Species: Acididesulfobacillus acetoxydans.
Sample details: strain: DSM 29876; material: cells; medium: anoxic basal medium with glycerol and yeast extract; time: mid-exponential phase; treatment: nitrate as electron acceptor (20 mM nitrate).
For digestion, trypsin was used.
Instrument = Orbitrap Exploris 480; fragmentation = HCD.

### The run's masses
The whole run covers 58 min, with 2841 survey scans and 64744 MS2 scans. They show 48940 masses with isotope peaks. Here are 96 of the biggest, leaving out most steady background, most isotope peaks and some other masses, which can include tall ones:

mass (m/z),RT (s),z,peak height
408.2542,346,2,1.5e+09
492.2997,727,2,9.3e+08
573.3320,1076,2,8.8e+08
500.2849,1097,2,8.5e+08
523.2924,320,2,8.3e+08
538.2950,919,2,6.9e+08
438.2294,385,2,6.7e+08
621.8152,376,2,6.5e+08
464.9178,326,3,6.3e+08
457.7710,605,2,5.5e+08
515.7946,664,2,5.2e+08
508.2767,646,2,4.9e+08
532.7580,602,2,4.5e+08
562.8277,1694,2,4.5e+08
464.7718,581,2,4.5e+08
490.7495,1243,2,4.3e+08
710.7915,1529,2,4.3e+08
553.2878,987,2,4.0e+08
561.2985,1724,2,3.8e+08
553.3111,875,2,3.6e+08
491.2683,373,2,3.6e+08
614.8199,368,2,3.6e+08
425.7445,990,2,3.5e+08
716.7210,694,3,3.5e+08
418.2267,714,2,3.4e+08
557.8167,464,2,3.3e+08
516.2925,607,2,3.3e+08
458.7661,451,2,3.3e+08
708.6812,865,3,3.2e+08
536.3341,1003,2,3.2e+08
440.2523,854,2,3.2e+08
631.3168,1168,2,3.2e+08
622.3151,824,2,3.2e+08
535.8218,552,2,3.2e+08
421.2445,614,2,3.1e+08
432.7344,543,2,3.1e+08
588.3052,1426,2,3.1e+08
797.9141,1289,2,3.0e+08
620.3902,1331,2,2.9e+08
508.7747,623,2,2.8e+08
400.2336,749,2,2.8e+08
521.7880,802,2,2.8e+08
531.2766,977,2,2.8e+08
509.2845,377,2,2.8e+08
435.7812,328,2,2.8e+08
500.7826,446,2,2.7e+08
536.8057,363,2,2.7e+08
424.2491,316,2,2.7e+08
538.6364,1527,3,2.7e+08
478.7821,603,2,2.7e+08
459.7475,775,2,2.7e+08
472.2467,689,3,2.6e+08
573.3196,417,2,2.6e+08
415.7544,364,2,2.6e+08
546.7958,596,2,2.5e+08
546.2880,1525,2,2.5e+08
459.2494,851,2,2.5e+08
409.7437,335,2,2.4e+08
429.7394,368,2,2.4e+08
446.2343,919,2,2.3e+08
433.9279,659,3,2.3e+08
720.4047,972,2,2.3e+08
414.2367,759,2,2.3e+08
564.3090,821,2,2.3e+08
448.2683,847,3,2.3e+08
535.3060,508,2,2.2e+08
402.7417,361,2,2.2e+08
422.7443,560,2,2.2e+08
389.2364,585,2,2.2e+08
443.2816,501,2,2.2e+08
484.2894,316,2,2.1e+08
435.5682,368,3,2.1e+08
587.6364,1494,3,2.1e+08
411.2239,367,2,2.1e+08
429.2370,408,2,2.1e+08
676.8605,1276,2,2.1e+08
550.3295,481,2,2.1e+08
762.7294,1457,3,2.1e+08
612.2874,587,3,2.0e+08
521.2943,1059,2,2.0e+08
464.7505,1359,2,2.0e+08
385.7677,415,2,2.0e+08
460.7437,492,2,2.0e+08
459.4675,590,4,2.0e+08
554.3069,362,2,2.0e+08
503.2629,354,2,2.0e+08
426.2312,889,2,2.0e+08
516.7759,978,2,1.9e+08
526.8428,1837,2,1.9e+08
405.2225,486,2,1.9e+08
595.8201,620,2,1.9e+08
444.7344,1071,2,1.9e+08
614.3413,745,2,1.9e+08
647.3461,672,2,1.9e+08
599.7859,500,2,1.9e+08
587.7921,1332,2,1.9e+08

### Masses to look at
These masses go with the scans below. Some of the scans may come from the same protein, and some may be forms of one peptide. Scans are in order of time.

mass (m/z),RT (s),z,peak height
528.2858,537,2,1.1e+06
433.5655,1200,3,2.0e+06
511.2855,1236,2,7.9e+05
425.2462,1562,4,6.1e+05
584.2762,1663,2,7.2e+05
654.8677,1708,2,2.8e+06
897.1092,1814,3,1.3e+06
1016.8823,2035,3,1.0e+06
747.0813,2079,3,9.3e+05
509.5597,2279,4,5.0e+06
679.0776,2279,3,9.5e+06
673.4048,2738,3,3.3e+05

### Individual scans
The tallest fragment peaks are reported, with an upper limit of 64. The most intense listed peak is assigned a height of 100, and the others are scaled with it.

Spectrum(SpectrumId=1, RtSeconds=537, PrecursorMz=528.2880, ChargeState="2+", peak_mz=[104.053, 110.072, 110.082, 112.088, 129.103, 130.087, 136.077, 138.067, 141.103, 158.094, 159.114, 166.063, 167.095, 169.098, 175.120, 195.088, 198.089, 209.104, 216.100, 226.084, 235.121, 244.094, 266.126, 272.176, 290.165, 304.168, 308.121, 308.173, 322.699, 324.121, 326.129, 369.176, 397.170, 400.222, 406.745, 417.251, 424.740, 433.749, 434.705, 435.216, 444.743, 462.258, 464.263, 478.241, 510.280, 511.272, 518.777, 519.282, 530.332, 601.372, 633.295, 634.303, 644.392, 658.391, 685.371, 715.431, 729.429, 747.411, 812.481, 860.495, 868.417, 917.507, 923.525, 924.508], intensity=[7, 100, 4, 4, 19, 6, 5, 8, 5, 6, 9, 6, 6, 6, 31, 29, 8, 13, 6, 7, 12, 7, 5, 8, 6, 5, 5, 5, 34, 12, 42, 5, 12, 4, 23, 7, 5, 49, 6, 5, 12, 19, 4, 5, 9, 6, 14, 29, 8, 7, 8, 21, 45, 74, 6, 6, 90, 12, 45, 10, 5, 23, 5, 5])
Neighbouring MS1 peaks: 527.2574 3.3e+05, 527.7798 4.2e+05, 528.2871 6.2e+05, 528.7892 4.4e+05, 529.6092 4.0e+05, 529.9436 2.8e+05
Annotation:
- 175.120: y1
- 272.176: y2
- 644.392: y5
- 322.699: y5^2
- 715.431: y6
- 812.481: y7
- 406.745: y7^2
- 464.263: y8^2
- 244.094: b2
- 158.094: y1-NH3
- 226.084: b2-H2O
- 324.121: b3-NH3
- 216.100: a2
- 519.282: precursor-H2O^2
- 112.088: imm. R-NH3
Proposed peptides: {"QDPAPFKPR": "99%"}
Source protein: histidine kinase (DEACI_0612, A0A8S0Y2F1)
Looks chimeric with: MGHAGAIIER (2+), giving b3 326.129, b4 397.170, y3 417.251, y4 530.332, y5 601.372, y6 658.391, y7 729.429

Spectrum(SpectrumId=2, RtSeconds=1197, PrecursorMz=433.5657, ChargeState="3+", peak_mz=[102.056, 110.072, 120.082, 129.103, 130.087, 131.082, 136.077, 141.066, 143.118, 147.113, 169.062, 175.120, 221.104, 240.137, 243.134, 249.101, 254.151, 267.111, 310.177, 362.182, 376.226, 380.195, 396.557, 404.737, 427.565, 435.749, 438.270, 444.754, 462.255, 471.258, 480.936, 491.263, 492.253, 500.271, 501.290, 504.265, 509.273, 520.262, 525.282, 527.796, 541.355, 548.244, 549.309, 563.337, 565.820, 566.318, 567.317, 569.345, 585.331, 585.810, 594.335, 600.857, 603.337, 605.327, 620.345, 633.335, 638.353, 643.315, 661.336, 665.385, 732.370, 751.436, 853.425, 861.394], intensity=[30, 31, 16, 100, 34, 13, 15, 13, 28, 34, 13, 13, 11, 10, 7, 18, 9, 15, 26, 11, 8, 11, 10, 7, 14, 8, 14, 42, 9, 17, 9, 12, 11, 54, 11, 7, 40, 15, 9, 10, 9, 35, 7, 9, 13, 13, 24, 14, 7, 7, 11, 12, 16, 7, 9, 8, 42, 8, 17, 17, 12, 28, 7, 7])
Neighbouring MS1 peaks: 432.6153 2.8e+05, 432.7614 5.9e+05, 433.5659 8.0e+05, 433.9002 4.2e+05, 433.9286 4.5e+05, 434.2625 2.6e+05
Annotation:
- 147.113: y1
- 310.177: y2
- 438.270: y3
- 567.317: y4
- 638.353: y5
- 751.436: y6
- 376.226: y6^2
- 444.754: y7^2
- 509.273: y8^2
- 565.820: y9^2
- 594.335: y10^2
- 169.062: b2
- 548.244: b5
- 661.336: b6
- 732.370: b7
- 861.394: b8
- 129.103: y1-H2O
- 130.087: y1-NH3
- 549.309: y4-H2O
- 620.345: y5-H2O
- 435.749: y7-H2O^2
- 500.271: y8-H2O^2
- 585.331: y10-H2O^2
- 585.810: y10-NH3^2
- 643.315: b6-H2O
- 141.066: a2
- 254.151: a3
- 633.335: a6
- 427.565: precursor-H2O^3
- 243.134: int. LE
- 249.101: int. EH-H2O
- 267.111: int. EH
- 362.182: int. LEH-H2O
- 380.195: int. LEH
- 102.056: imm. E
- 110.072: imm. H
- 136.077: imm. Y
- 566.318: y9^2 iso1
Proposed peptides: {"(-17.03)-QGLEHLAEKYK": "99%"}
Source protein: Acetylornithine aminotransferase (argD, A0A8S0W224)

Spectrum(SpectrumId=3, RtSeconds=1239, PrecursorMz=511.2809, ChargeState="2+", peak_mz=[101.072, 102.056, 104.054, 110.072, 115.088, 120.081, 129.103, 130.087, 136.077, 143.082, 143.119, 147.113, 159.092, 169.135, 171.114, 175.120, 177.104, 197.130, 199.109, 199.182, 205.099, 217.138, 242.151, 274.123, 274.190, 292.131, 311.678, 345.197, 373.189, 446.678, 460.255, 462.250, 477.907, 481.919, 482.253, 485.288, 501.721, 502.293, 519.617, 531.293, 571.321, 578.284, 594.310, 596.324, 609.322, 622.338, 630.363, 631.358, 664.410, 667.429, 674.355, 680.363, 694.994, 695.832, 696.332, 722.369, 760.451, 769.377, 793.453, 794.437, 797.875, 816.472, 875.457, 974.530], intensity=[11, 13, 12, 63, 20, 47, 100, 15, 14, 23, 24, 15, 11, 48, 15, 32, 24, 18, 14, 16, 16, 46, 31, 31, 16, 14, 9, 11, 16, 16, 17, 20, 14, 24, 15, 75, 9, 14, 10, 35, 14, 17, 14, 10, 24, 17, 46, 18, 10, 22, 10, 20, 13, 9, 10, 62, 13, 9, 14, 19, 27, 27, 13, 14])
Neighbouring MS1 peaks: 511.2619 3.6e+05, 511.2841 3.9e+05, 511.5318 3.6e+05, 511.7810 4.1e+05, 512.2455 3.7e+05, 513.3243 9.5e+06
Annotation: none made
Proposed peptides: none found

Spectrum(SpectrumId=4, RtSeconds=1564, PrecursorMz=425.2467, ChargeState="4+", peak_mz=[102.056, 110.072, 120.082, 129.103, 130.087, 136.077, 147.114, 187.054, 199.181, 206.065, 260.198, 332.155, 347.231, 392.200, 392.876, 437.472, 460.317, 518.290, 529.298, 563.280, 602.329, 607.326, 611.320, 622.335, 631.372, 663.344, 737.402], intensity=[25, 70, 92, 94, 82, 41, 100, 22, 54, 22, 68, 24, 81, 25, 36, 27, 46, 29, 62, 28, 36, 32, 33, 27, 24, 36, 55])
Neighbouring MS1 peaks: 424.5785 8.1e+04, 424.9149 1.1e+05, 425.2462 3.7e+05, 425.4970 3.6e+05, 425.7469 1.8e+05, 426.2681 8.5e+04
Annotation:
- 147.114: y1
- 260.198: y2
- 347.231: y3
- 460.317: y4
- 129.103: b2^2
- 130.087: y1-NH3
- 611.320: b10-NH3^2
- 102.056: imm. E
- 120.082: imm. F
- 136.077: imm. Y
Proposed peptides: {"KKYGEDKFEIISLK": "90%"}
Source protein: Acetylornithine aminotransferase (argD, A0A8S0W224)

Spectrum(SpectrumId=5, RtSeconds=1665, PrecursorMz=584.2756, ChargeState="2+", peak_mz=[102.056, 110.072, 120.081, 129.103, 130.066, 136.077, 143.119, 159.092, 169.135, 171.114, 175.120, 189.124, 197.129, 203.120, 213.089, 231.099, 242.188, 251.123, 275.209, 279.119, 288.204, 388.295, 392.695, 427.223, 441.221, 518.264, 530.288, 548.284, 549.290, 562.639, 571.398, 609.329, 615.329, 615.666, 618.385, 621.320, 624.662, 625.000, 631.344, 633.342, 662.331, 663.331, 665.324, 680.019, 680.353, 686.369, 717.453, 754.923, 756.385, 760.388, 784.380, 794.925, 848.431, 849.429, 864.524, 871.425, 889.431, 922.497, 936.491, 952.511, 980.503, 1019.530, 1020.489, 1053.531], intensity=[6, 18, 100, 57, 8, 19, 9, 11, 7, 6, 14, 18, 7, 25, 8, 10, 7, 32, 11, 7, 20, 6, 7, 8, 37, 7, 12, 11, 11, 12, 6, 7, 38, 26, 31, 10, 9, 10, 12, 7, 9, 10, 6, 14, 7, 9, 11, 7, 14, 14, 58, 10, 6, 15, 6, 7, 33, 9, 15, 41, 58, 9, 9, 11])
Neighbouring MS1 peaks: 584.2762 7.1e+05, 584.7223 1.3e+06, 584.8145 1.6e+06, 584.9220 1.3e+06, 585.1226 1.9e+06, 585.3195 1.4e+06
Annotation:
- 175.120: y1
- 288.204: y2
- 518.264: y4
- 631.344: y5
- 760.388: y6
- 889.431: y7
- 279.119: b2
- 871.425: y7-H2O
- 251.123: a2
- 102.056: imm. E
- 120.081: imm. F
Proposed peptides: {"FMEELDDLR": "99%"}
Source protein: Transcriptional repressor NrdR (nrdR, A0A8S0WEE0)

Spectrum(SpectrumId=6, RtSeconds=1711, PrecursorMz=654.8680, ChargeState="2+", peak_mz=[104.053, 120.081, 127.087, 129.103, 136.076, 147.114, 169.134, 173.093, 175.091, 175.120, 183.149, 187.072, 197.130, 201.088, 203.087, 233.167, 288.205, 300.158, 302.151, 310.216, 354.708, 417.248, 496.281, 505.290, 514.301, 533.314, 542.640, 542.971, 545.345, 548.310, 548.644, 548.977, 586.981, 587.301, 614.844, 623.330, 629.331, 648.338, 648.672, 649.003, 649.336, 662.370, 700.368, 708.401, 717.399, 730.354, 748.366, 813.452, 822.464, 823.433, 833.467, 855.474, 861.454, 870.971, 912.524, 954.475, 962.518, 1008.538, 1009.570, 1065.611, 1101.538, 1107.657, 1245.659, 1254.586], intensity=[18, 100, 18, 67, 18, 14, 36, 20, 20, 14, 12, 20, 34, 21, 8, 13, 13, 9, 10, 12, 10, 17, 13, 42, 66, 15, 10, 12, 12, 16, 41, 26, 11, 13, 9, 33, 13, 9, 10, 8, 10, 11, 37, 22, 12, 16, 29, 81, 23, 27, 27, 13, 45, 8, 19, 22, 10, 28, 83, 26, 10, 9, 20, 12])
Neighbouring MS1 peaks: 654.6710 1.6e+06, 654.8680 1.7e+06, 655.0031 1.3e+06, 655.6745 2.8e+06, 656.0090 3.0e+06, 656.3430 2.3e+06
Annotation:
- 175.120: y1
- 288.205: y2
- 417.248: y3
- 514.301: y4
- 629.331: y5
- 700.368: y6
- 813.452: y7
- 912.524: y8
- 1009.570: y9
- 505.290: y9^2
- 187.072: b2
- 300.158: b3
- 496.281: b5
- 310.216: int. IPV
Proposed peptides: {"GEIPVLADPELR": "99%"}
Source protein: Selenium-dependent molybdenum hydroxylase system protein, YqeB (DEACI_0991, A0A8S0W765)
Looks chimeric with: FDRDLTLFMDYKAAQK (3+), giving y1 147.114, y5 545.345, b6 748.366, y7 823.433, b7 861.454, y8 954.475, b10 1254.586

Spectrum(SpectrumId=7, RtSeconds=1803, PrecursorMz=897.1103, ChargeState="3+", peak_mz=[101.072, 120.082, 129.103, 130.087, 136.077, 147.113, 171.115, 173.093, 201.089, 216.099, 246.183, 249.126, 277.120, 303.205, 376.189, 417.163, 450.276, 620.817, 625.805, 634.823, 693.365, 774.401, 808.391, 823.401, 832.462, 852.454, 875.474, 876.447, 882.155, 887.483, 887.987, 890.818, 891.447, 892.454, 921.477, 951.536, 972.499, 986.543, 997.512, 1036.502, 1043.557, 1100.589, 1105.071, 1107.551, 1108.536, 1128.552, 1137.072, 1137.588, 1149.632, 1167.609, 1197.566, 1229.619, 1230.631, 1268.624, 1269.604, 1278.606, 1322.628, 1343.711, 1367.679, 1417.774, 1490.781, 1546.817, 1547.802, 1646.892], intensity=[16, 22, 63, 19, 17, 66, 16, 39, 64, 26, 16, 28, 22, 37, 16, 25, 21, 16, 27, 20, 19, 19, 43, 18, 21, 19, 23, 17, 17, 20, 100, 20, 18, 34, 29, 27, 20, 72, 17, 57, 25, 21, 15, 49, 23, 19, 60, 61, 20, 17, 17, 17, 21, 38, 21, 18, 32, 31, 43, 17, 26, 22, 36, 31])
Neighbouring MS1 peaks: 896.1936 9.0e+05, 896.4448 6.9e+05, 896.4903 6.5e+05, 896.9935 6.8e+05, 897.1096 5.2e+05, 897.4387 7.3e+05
Annotation:
- 147.113: y1
- 693.365: y6
- 808.391: y7
- 921.477: y8
- 1036.502: y9
- 1107.551: y10
- 1322.628: y12
- 1137.072: y21^2
- 201.089: b2
- 417.163: b4
- 1197.566: b11
- 1268.624: b12
- 1367.679: b13
- 129.103: y1-H2O
- 130.087: y1-NH3
- 972.499: y9-CH4SO
- 1128.552: y21-NH3^2
- 625.805: b12-H2O^2
- 173.093: a2
- 891.447: precursor-NH3^3
- 101.072: imm. Q
Proposed peptides: {"AETDPALDRDIAVSQADIDNLM(+15.99)ATK": "90%"}
Source protein: Ferredoxin (DEACI_1551, A0A8S0W3F2)
Looks chimeric with: EFVATAVRPEEIFGVK (2+), giving y2 246.183, b2 277.120, y3 303.205, b3 376.189, y4 450.276, b11 1229.619

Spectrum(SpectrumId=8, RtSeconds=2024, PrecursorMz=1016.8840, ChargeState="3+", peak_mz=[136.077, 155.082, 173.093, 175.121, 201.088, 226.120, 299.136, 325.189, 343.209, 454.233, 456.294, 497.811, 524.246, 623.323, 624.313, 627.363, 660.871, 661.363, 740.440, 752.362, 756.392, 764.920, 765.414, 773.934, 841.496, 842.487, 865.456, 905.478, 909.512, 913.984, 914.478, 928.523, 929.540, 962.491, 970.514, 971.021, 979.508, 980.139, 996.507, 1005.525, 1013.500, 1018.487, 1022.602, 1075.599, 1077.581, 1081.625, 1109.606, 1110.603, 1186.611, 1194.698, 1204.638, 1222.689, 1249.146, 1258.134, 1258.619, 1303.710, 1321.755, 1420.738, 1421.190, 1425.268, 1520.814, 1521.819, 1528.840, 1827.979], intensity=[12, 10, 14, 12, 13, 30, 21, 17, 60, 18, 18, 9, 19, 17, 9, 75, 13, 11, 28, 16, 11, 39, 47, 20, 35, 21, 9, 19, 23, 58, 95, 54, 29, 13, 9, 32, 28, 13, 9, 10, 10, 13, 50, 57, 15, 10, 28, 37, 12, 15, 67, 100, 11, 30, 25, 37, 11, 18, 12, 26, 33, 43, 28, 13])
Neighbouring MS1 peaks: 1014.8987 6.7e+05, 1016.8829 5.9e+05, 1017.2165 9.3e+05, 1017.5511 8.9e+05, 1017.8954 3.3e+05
Annotation:
- 175.121: y1
- 343.209: y3
- 456.294: y4
- 627.363: y6
- 740.440: y7
- 841.496: y8
- 928.523: y9
- 1075.599: y10
- 1204.638: y11
- 1303.710: y12
- 1528.840: y14
- 764.920: y14^2
- 865.456: y17^2
- 913.984: y18^2
- 970.514: y19^2
- 201.088: b2
- 996.507: b10
- 1109.606: b11
- 1222.689: b12
- 1520.814: b16
- 1186.611: y11-H2O
- 756.392: y14-NH3^2
- 905.478: y18-NH3^2
- 979.508: b10-NH3
- 1827.979: b19-NH3
- 914.478: b19-NH3^2
- 173.093: a2
- 1194.698: a12
- 155.082: int. PG
- 226.120: int. PQ
- 299.136: int. PGGS
- 325.189: int. PQV
- 454.233: int. PQVE
- 524.246: int. PGGSPQ
- 1110.603: b11 iso1
- 1521.819: b16 iso1
Proposed peptides: {"AEPGAIDRVSILPGGSPQVEFSTIGNIPAR": "99%"}
Source protein: Ferredoxin (DEACI_1551, A0A8S0W3F2)

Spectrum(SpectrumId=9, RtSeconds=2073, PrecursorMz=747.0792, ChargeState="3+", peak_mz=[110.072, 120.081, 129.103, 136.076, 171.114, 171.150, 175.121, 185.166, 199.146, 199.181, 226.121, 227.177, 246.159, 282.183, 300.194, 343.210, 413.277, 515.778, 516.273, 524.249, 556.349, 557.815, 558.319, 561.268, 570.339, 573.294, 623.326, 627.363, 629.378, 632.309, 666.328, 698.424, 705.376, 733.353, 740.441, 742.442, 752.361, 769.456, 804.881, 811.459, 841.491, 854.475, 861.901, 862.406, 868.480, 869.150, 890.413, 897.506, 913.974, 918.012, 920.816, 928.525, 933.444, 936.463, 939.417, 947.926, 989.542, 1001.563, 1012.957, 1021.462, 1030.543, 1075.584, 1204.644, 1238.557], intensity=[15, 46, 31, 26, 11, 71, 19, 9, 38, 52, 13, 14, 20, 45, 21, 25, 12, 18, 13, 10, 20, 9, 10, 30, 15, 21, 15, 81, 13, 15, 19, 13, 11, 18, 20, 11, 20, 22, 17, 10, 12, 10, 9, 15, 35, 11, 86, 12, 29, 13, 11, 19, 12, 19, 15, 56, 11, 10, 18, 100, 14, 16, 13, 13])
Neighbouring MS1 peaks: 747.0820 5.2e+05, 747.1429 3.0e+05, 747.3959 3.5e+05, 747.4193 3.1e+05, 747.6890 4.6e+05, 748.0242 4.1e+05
Compared with scan 8, this peptide measures about 809.41 Da lighter. Recurring here: that scan's y3, y6, y7, y8, y9, y10, y11 and y18^2. Shifted by that mass: that scan's b11 to 300.194 (b3 here), b12 to 413.277 (b4 here).
Annotation:
- 175.121: y1
- 246.159: y2
- 343.210: y3
- 570.339: y5
- 627.363: y6
- 740.441: y7
- 841.491: y8
- 928.525: y9
- 1075.584: y10
- 1204.644: y11
- 913.974: y18^2
- 300.194: b3
- 413.277: b4
- 282.183: b3-H2O
- 524.249: int. PGGSPQ
- 120.081: imm. F
Proposed peptides: {"VSILPGGSPQVEFSTIGNIPAR": "99%"}
Source protein: Ferredoxin (DEACI_1551, A0A8S0W3F2)
Looks chimeric with: IITTEAIMKIPSAQHLAFSAETAAEDAR (4+), giving b2 227.177, b5 558.319, y5 561.268, y7 733.353, b7 742.442

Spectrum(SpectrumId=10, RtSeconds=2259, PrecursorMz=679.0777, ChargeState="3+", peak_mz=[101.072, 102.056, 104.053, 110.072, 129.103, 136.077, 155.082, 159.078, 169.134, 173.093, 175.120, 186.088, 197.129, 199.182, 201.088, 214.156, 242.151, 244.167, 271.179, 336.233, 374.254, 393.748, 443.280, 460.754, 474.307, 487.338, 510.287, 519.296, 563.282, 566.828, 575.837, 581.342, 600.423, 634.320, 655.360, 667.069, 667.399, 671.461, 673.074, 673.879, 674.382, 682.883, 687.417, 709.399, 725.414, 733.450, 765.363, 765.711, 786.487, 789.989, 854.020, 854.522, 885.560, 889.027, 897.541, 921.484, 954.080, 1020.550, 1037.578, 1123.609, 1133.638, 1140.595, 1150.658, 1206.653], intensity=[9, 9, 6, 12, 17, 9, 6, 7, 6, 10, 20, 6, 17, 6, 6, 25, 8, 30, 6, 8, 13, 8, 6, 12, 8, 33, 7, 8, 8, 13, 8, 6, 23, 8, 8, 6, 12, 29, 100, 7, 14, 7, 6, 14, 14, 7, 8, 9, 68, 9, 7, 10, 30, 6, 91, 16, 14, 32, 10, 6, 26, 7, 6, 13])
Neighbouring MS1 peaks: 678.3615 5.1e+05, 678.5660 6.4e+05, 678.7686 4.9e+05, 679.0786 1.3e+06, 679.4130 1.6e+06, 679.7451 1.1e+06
Annotation:
- 175.120: y1
- 374.254: y3
- 487.338: y4
- 600.423: y5
- 671.461: y6
- 336.233: y6^2
- 786.487: y7
- 393.748: y7^2
- 885.560: y8
- 443.280: y8^2
- 733.450: y13^2
- 789.989: y14^2
- 854.020: y15^2
- 897.541: y16^2
- 954.080: y17^2
- 242.151: b2
- 1037.578: b9
- 519.296: b9^2
- 1150.658: b10
- 575.837: b10^2
- 682.883: b12^2
- 889.027: y16-NH3^2
- 709.399: b6-NH3
- 921.484: b8-NH3
- 460.754: b8-H2O^2
- 1020.550: b9-NH3
- 510.287: b9-H2O^2
- 1133.638: b10-NH3
- 566.828: b10-H2O^2
- 673.879: b12-H2O^2
- 101.072: a1
- 214.156: a2
- 673.074: precursor-H2O^3
- 854.522: y15^2 iso1
Proposed peptides: {"QLSQLRPDVLVDAILAKR": "99%"}
Source protein: Selenium-dependent molybdenum hydroxylase system protein, YqeB (DEACI_0991, A0A8S0W765)

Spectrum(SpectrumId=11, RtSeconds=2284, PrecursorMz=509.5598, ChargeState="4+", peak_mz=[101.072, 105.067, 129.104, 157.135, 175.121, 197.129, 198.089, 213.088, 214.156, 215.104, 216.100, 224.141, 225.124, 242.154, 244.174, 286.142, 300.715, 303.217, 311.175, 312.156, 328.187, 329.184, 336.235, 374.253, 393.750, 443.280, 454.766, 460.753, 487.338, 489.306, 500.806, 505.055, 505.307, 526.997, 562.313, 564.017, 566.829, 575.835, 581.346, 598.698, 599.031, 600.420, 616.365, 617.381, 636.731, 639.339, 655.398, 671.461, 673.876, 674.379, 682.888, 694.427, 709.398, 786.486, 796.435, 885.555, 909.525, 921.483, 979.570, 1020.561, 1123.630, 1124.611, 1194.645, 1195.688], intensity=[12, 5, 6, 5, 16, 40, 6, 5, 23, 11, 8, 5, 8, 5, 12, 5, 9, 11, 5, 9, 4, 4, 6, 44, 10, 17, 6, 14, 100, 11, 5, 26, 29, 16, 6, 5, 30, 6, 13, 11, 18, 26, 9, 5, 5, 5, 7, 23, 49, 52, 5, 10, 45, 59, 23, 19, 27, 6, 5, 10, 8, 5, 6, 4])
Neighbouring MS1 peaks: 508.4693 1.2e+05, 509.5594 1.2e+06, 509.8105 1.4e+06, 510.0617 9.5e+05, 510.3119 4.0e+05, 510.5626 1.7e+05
The same neutral mass as scan 10, in a different charge state and at about the same time. Recurring here: that scan's y4, y5, y6, y6^2, y7, y7^2, y8 and y8^2.
Annotation:
- 175.121: y1
- 303.217: y2
- 374.253: y3
- 487.338: y4
- 244.174: y4^2
- 600.420: y5
- 300.715: y5^2
- 671.461: y6
- 336.235: y6^2
- 786.486: y7
- 393.750: y7^2
- 885.555: y8
- 443.280: y8^2
- 655.398: y12^2
- 489.306: y13^3
- 526.997: y14^3
- 598.698: y16^3
- 242.154: b2
- 329.184: b3
- 575.835: b10^2
- 682.888: b12^2
- 224.141: b2-H2O
- 225.124: b2-NH3
- 311.175: b3-H2O
- 312.156: b3-NH3
- 709.398: b6-NH3
- 921.483: b8-NH3
- 460.753: b8-H2O^2
- 1020.561: b9-NH3
- 566.829: b10-H2O^2
- 616.365: b11-H2O^2
- 673.876: b12-H2O^2
- 674.379: b12-NH3^2
- 101.072: a1
- 214.156: a2
- 505.055: precursor-H2O^4
- 505.307: precursor-NH3^4
- 198.089: int. SQ-H2O
- 213.088: int. PD
- 215.104: int. DV
- 216.100: int. SQ
- 286.142: int. VDA
- 328.187: int. DVL
- 639.339: int. PDVLVD
- 599.031: y16^3 iso1
Proposed peptides: {"QLSQLRPDVLVDAILAKR": "99%"}
Source protein: Selenium-dependent molybdenum hydroxylase system protein, YqeB (DEACI_0991, A0A8S0W765)

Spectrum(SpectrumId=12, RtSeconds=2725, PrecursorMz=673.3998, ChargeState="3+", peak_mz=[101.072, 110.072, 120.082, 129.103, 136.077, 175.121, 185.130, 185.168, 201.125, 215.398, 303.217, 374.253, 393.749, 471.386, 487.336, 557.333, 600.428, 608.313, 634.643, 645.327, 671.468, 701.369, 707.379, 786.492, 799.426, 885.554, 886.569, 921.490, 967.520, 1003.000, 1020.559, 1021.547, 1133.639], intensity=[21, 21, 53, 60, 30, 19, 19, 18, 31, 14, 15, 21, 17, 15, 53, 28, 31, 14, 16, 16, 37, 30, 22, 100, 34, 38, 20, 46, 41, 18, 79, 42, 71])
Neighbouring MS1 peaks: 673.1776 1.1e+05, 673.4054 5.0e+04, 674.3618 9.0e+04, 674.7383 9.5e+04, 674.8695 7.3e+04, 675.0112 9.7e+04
Relative to scan 11, the neutral mass is about 17.03 Da lighter. Shared peaks include that scan's y2, y3, y4, y5, y6, y7, y7^2 and y8.
Annotation:
- 175.121: y1
- 303.217: y2
- 374.253: y3
- 487.336: y4
- 600.428: y5
- 671.468: y6
- 786.492: y7
- 393.749: y7^2
- 885.554: y8
- 921.490: b8
- 1020.559: b9
- 1133.639: b10
- 701.369: b13-NH3^2
- 185.130: int. AI
- 201.125: int. LS
- 101.072: imm. Q
Proposed peptides: {"(-17.03)-QLSQLRPDVLVDAILAKR": "99%"}
Source protein: Selenium-dependent molybdenum hydroxylase system protein, YqeB (DEACI_0991, A0A8S0W765)

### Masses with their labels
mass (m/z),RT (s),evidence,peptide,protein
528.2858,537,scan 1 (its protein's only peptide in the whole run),QDPAPFKPR,histidine kinase (A0A8S0Y2F1) (rests on one peptide)
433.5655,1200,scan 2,(-17.03)-QGLEHLAEKYK,argD
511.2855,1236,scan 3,no label,-
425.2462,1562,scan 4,KKYGEDKFEIISLK,argD
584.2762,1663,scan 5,FMEELDDLR,nrdR
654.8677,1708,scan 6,GEIPVLADPELR,"Selenium-dependent molybdenum hydroxylase system protein, YqeB (A0A8S0W765)"
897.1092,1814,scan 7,AETDPALDRDIAVSQADIDNLM(+15.99)ATK,Ferredoxin (A0A8S0W3F2)
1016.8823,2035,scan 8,AEPGAIDRVSILPGGSPQVEFSTIGNIPAR,Ferredoxin (A0A8S0W3F2)
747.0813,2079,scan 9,VSILPGGSPQVEFSTIGNIPAR,Ferredoxin (A0A8S0W3F2)
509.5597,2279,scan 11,QLSQLRPDVLVDAILAKR,"Selenium-dependent molybdenum hydroxylase system protein, YqeB (A0A8S0W765)"
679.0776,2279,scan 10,QLSQLRPDVLVDAILAKR,"Selenium-dependent molybdenum hydroxylase system protein, YqeB (A0A8S0W765)"
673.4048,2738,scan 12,(-17.03)-QLSQLRPDVLVDAILAKR,"Selenium-dependent molybdenum hydroxylase system protein, YqeB (A0A8S0W765)"

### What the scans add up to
- Scans 2 and 4: 2 peptides of Acetylornithine aminotransferase (argD, A0A8S0W224). These scans cover residues 126-139 and 321-331 of its 402 residues.
- Scans 6, 10, 11 and 12: 2 peptides of Selenium-dependent molybdenum hydroxylase system protein, YqeB (DEACI_0991, A0A8S0W765). These scans cover residues 337-366 of its 530 residues.
- Scans 7, 8 and 9: 3 peptides of Ferredoxin (DEACI_1551, A0A8S0W3F2). These scans cover residues 313-342 and 381-405 of its 533 residues.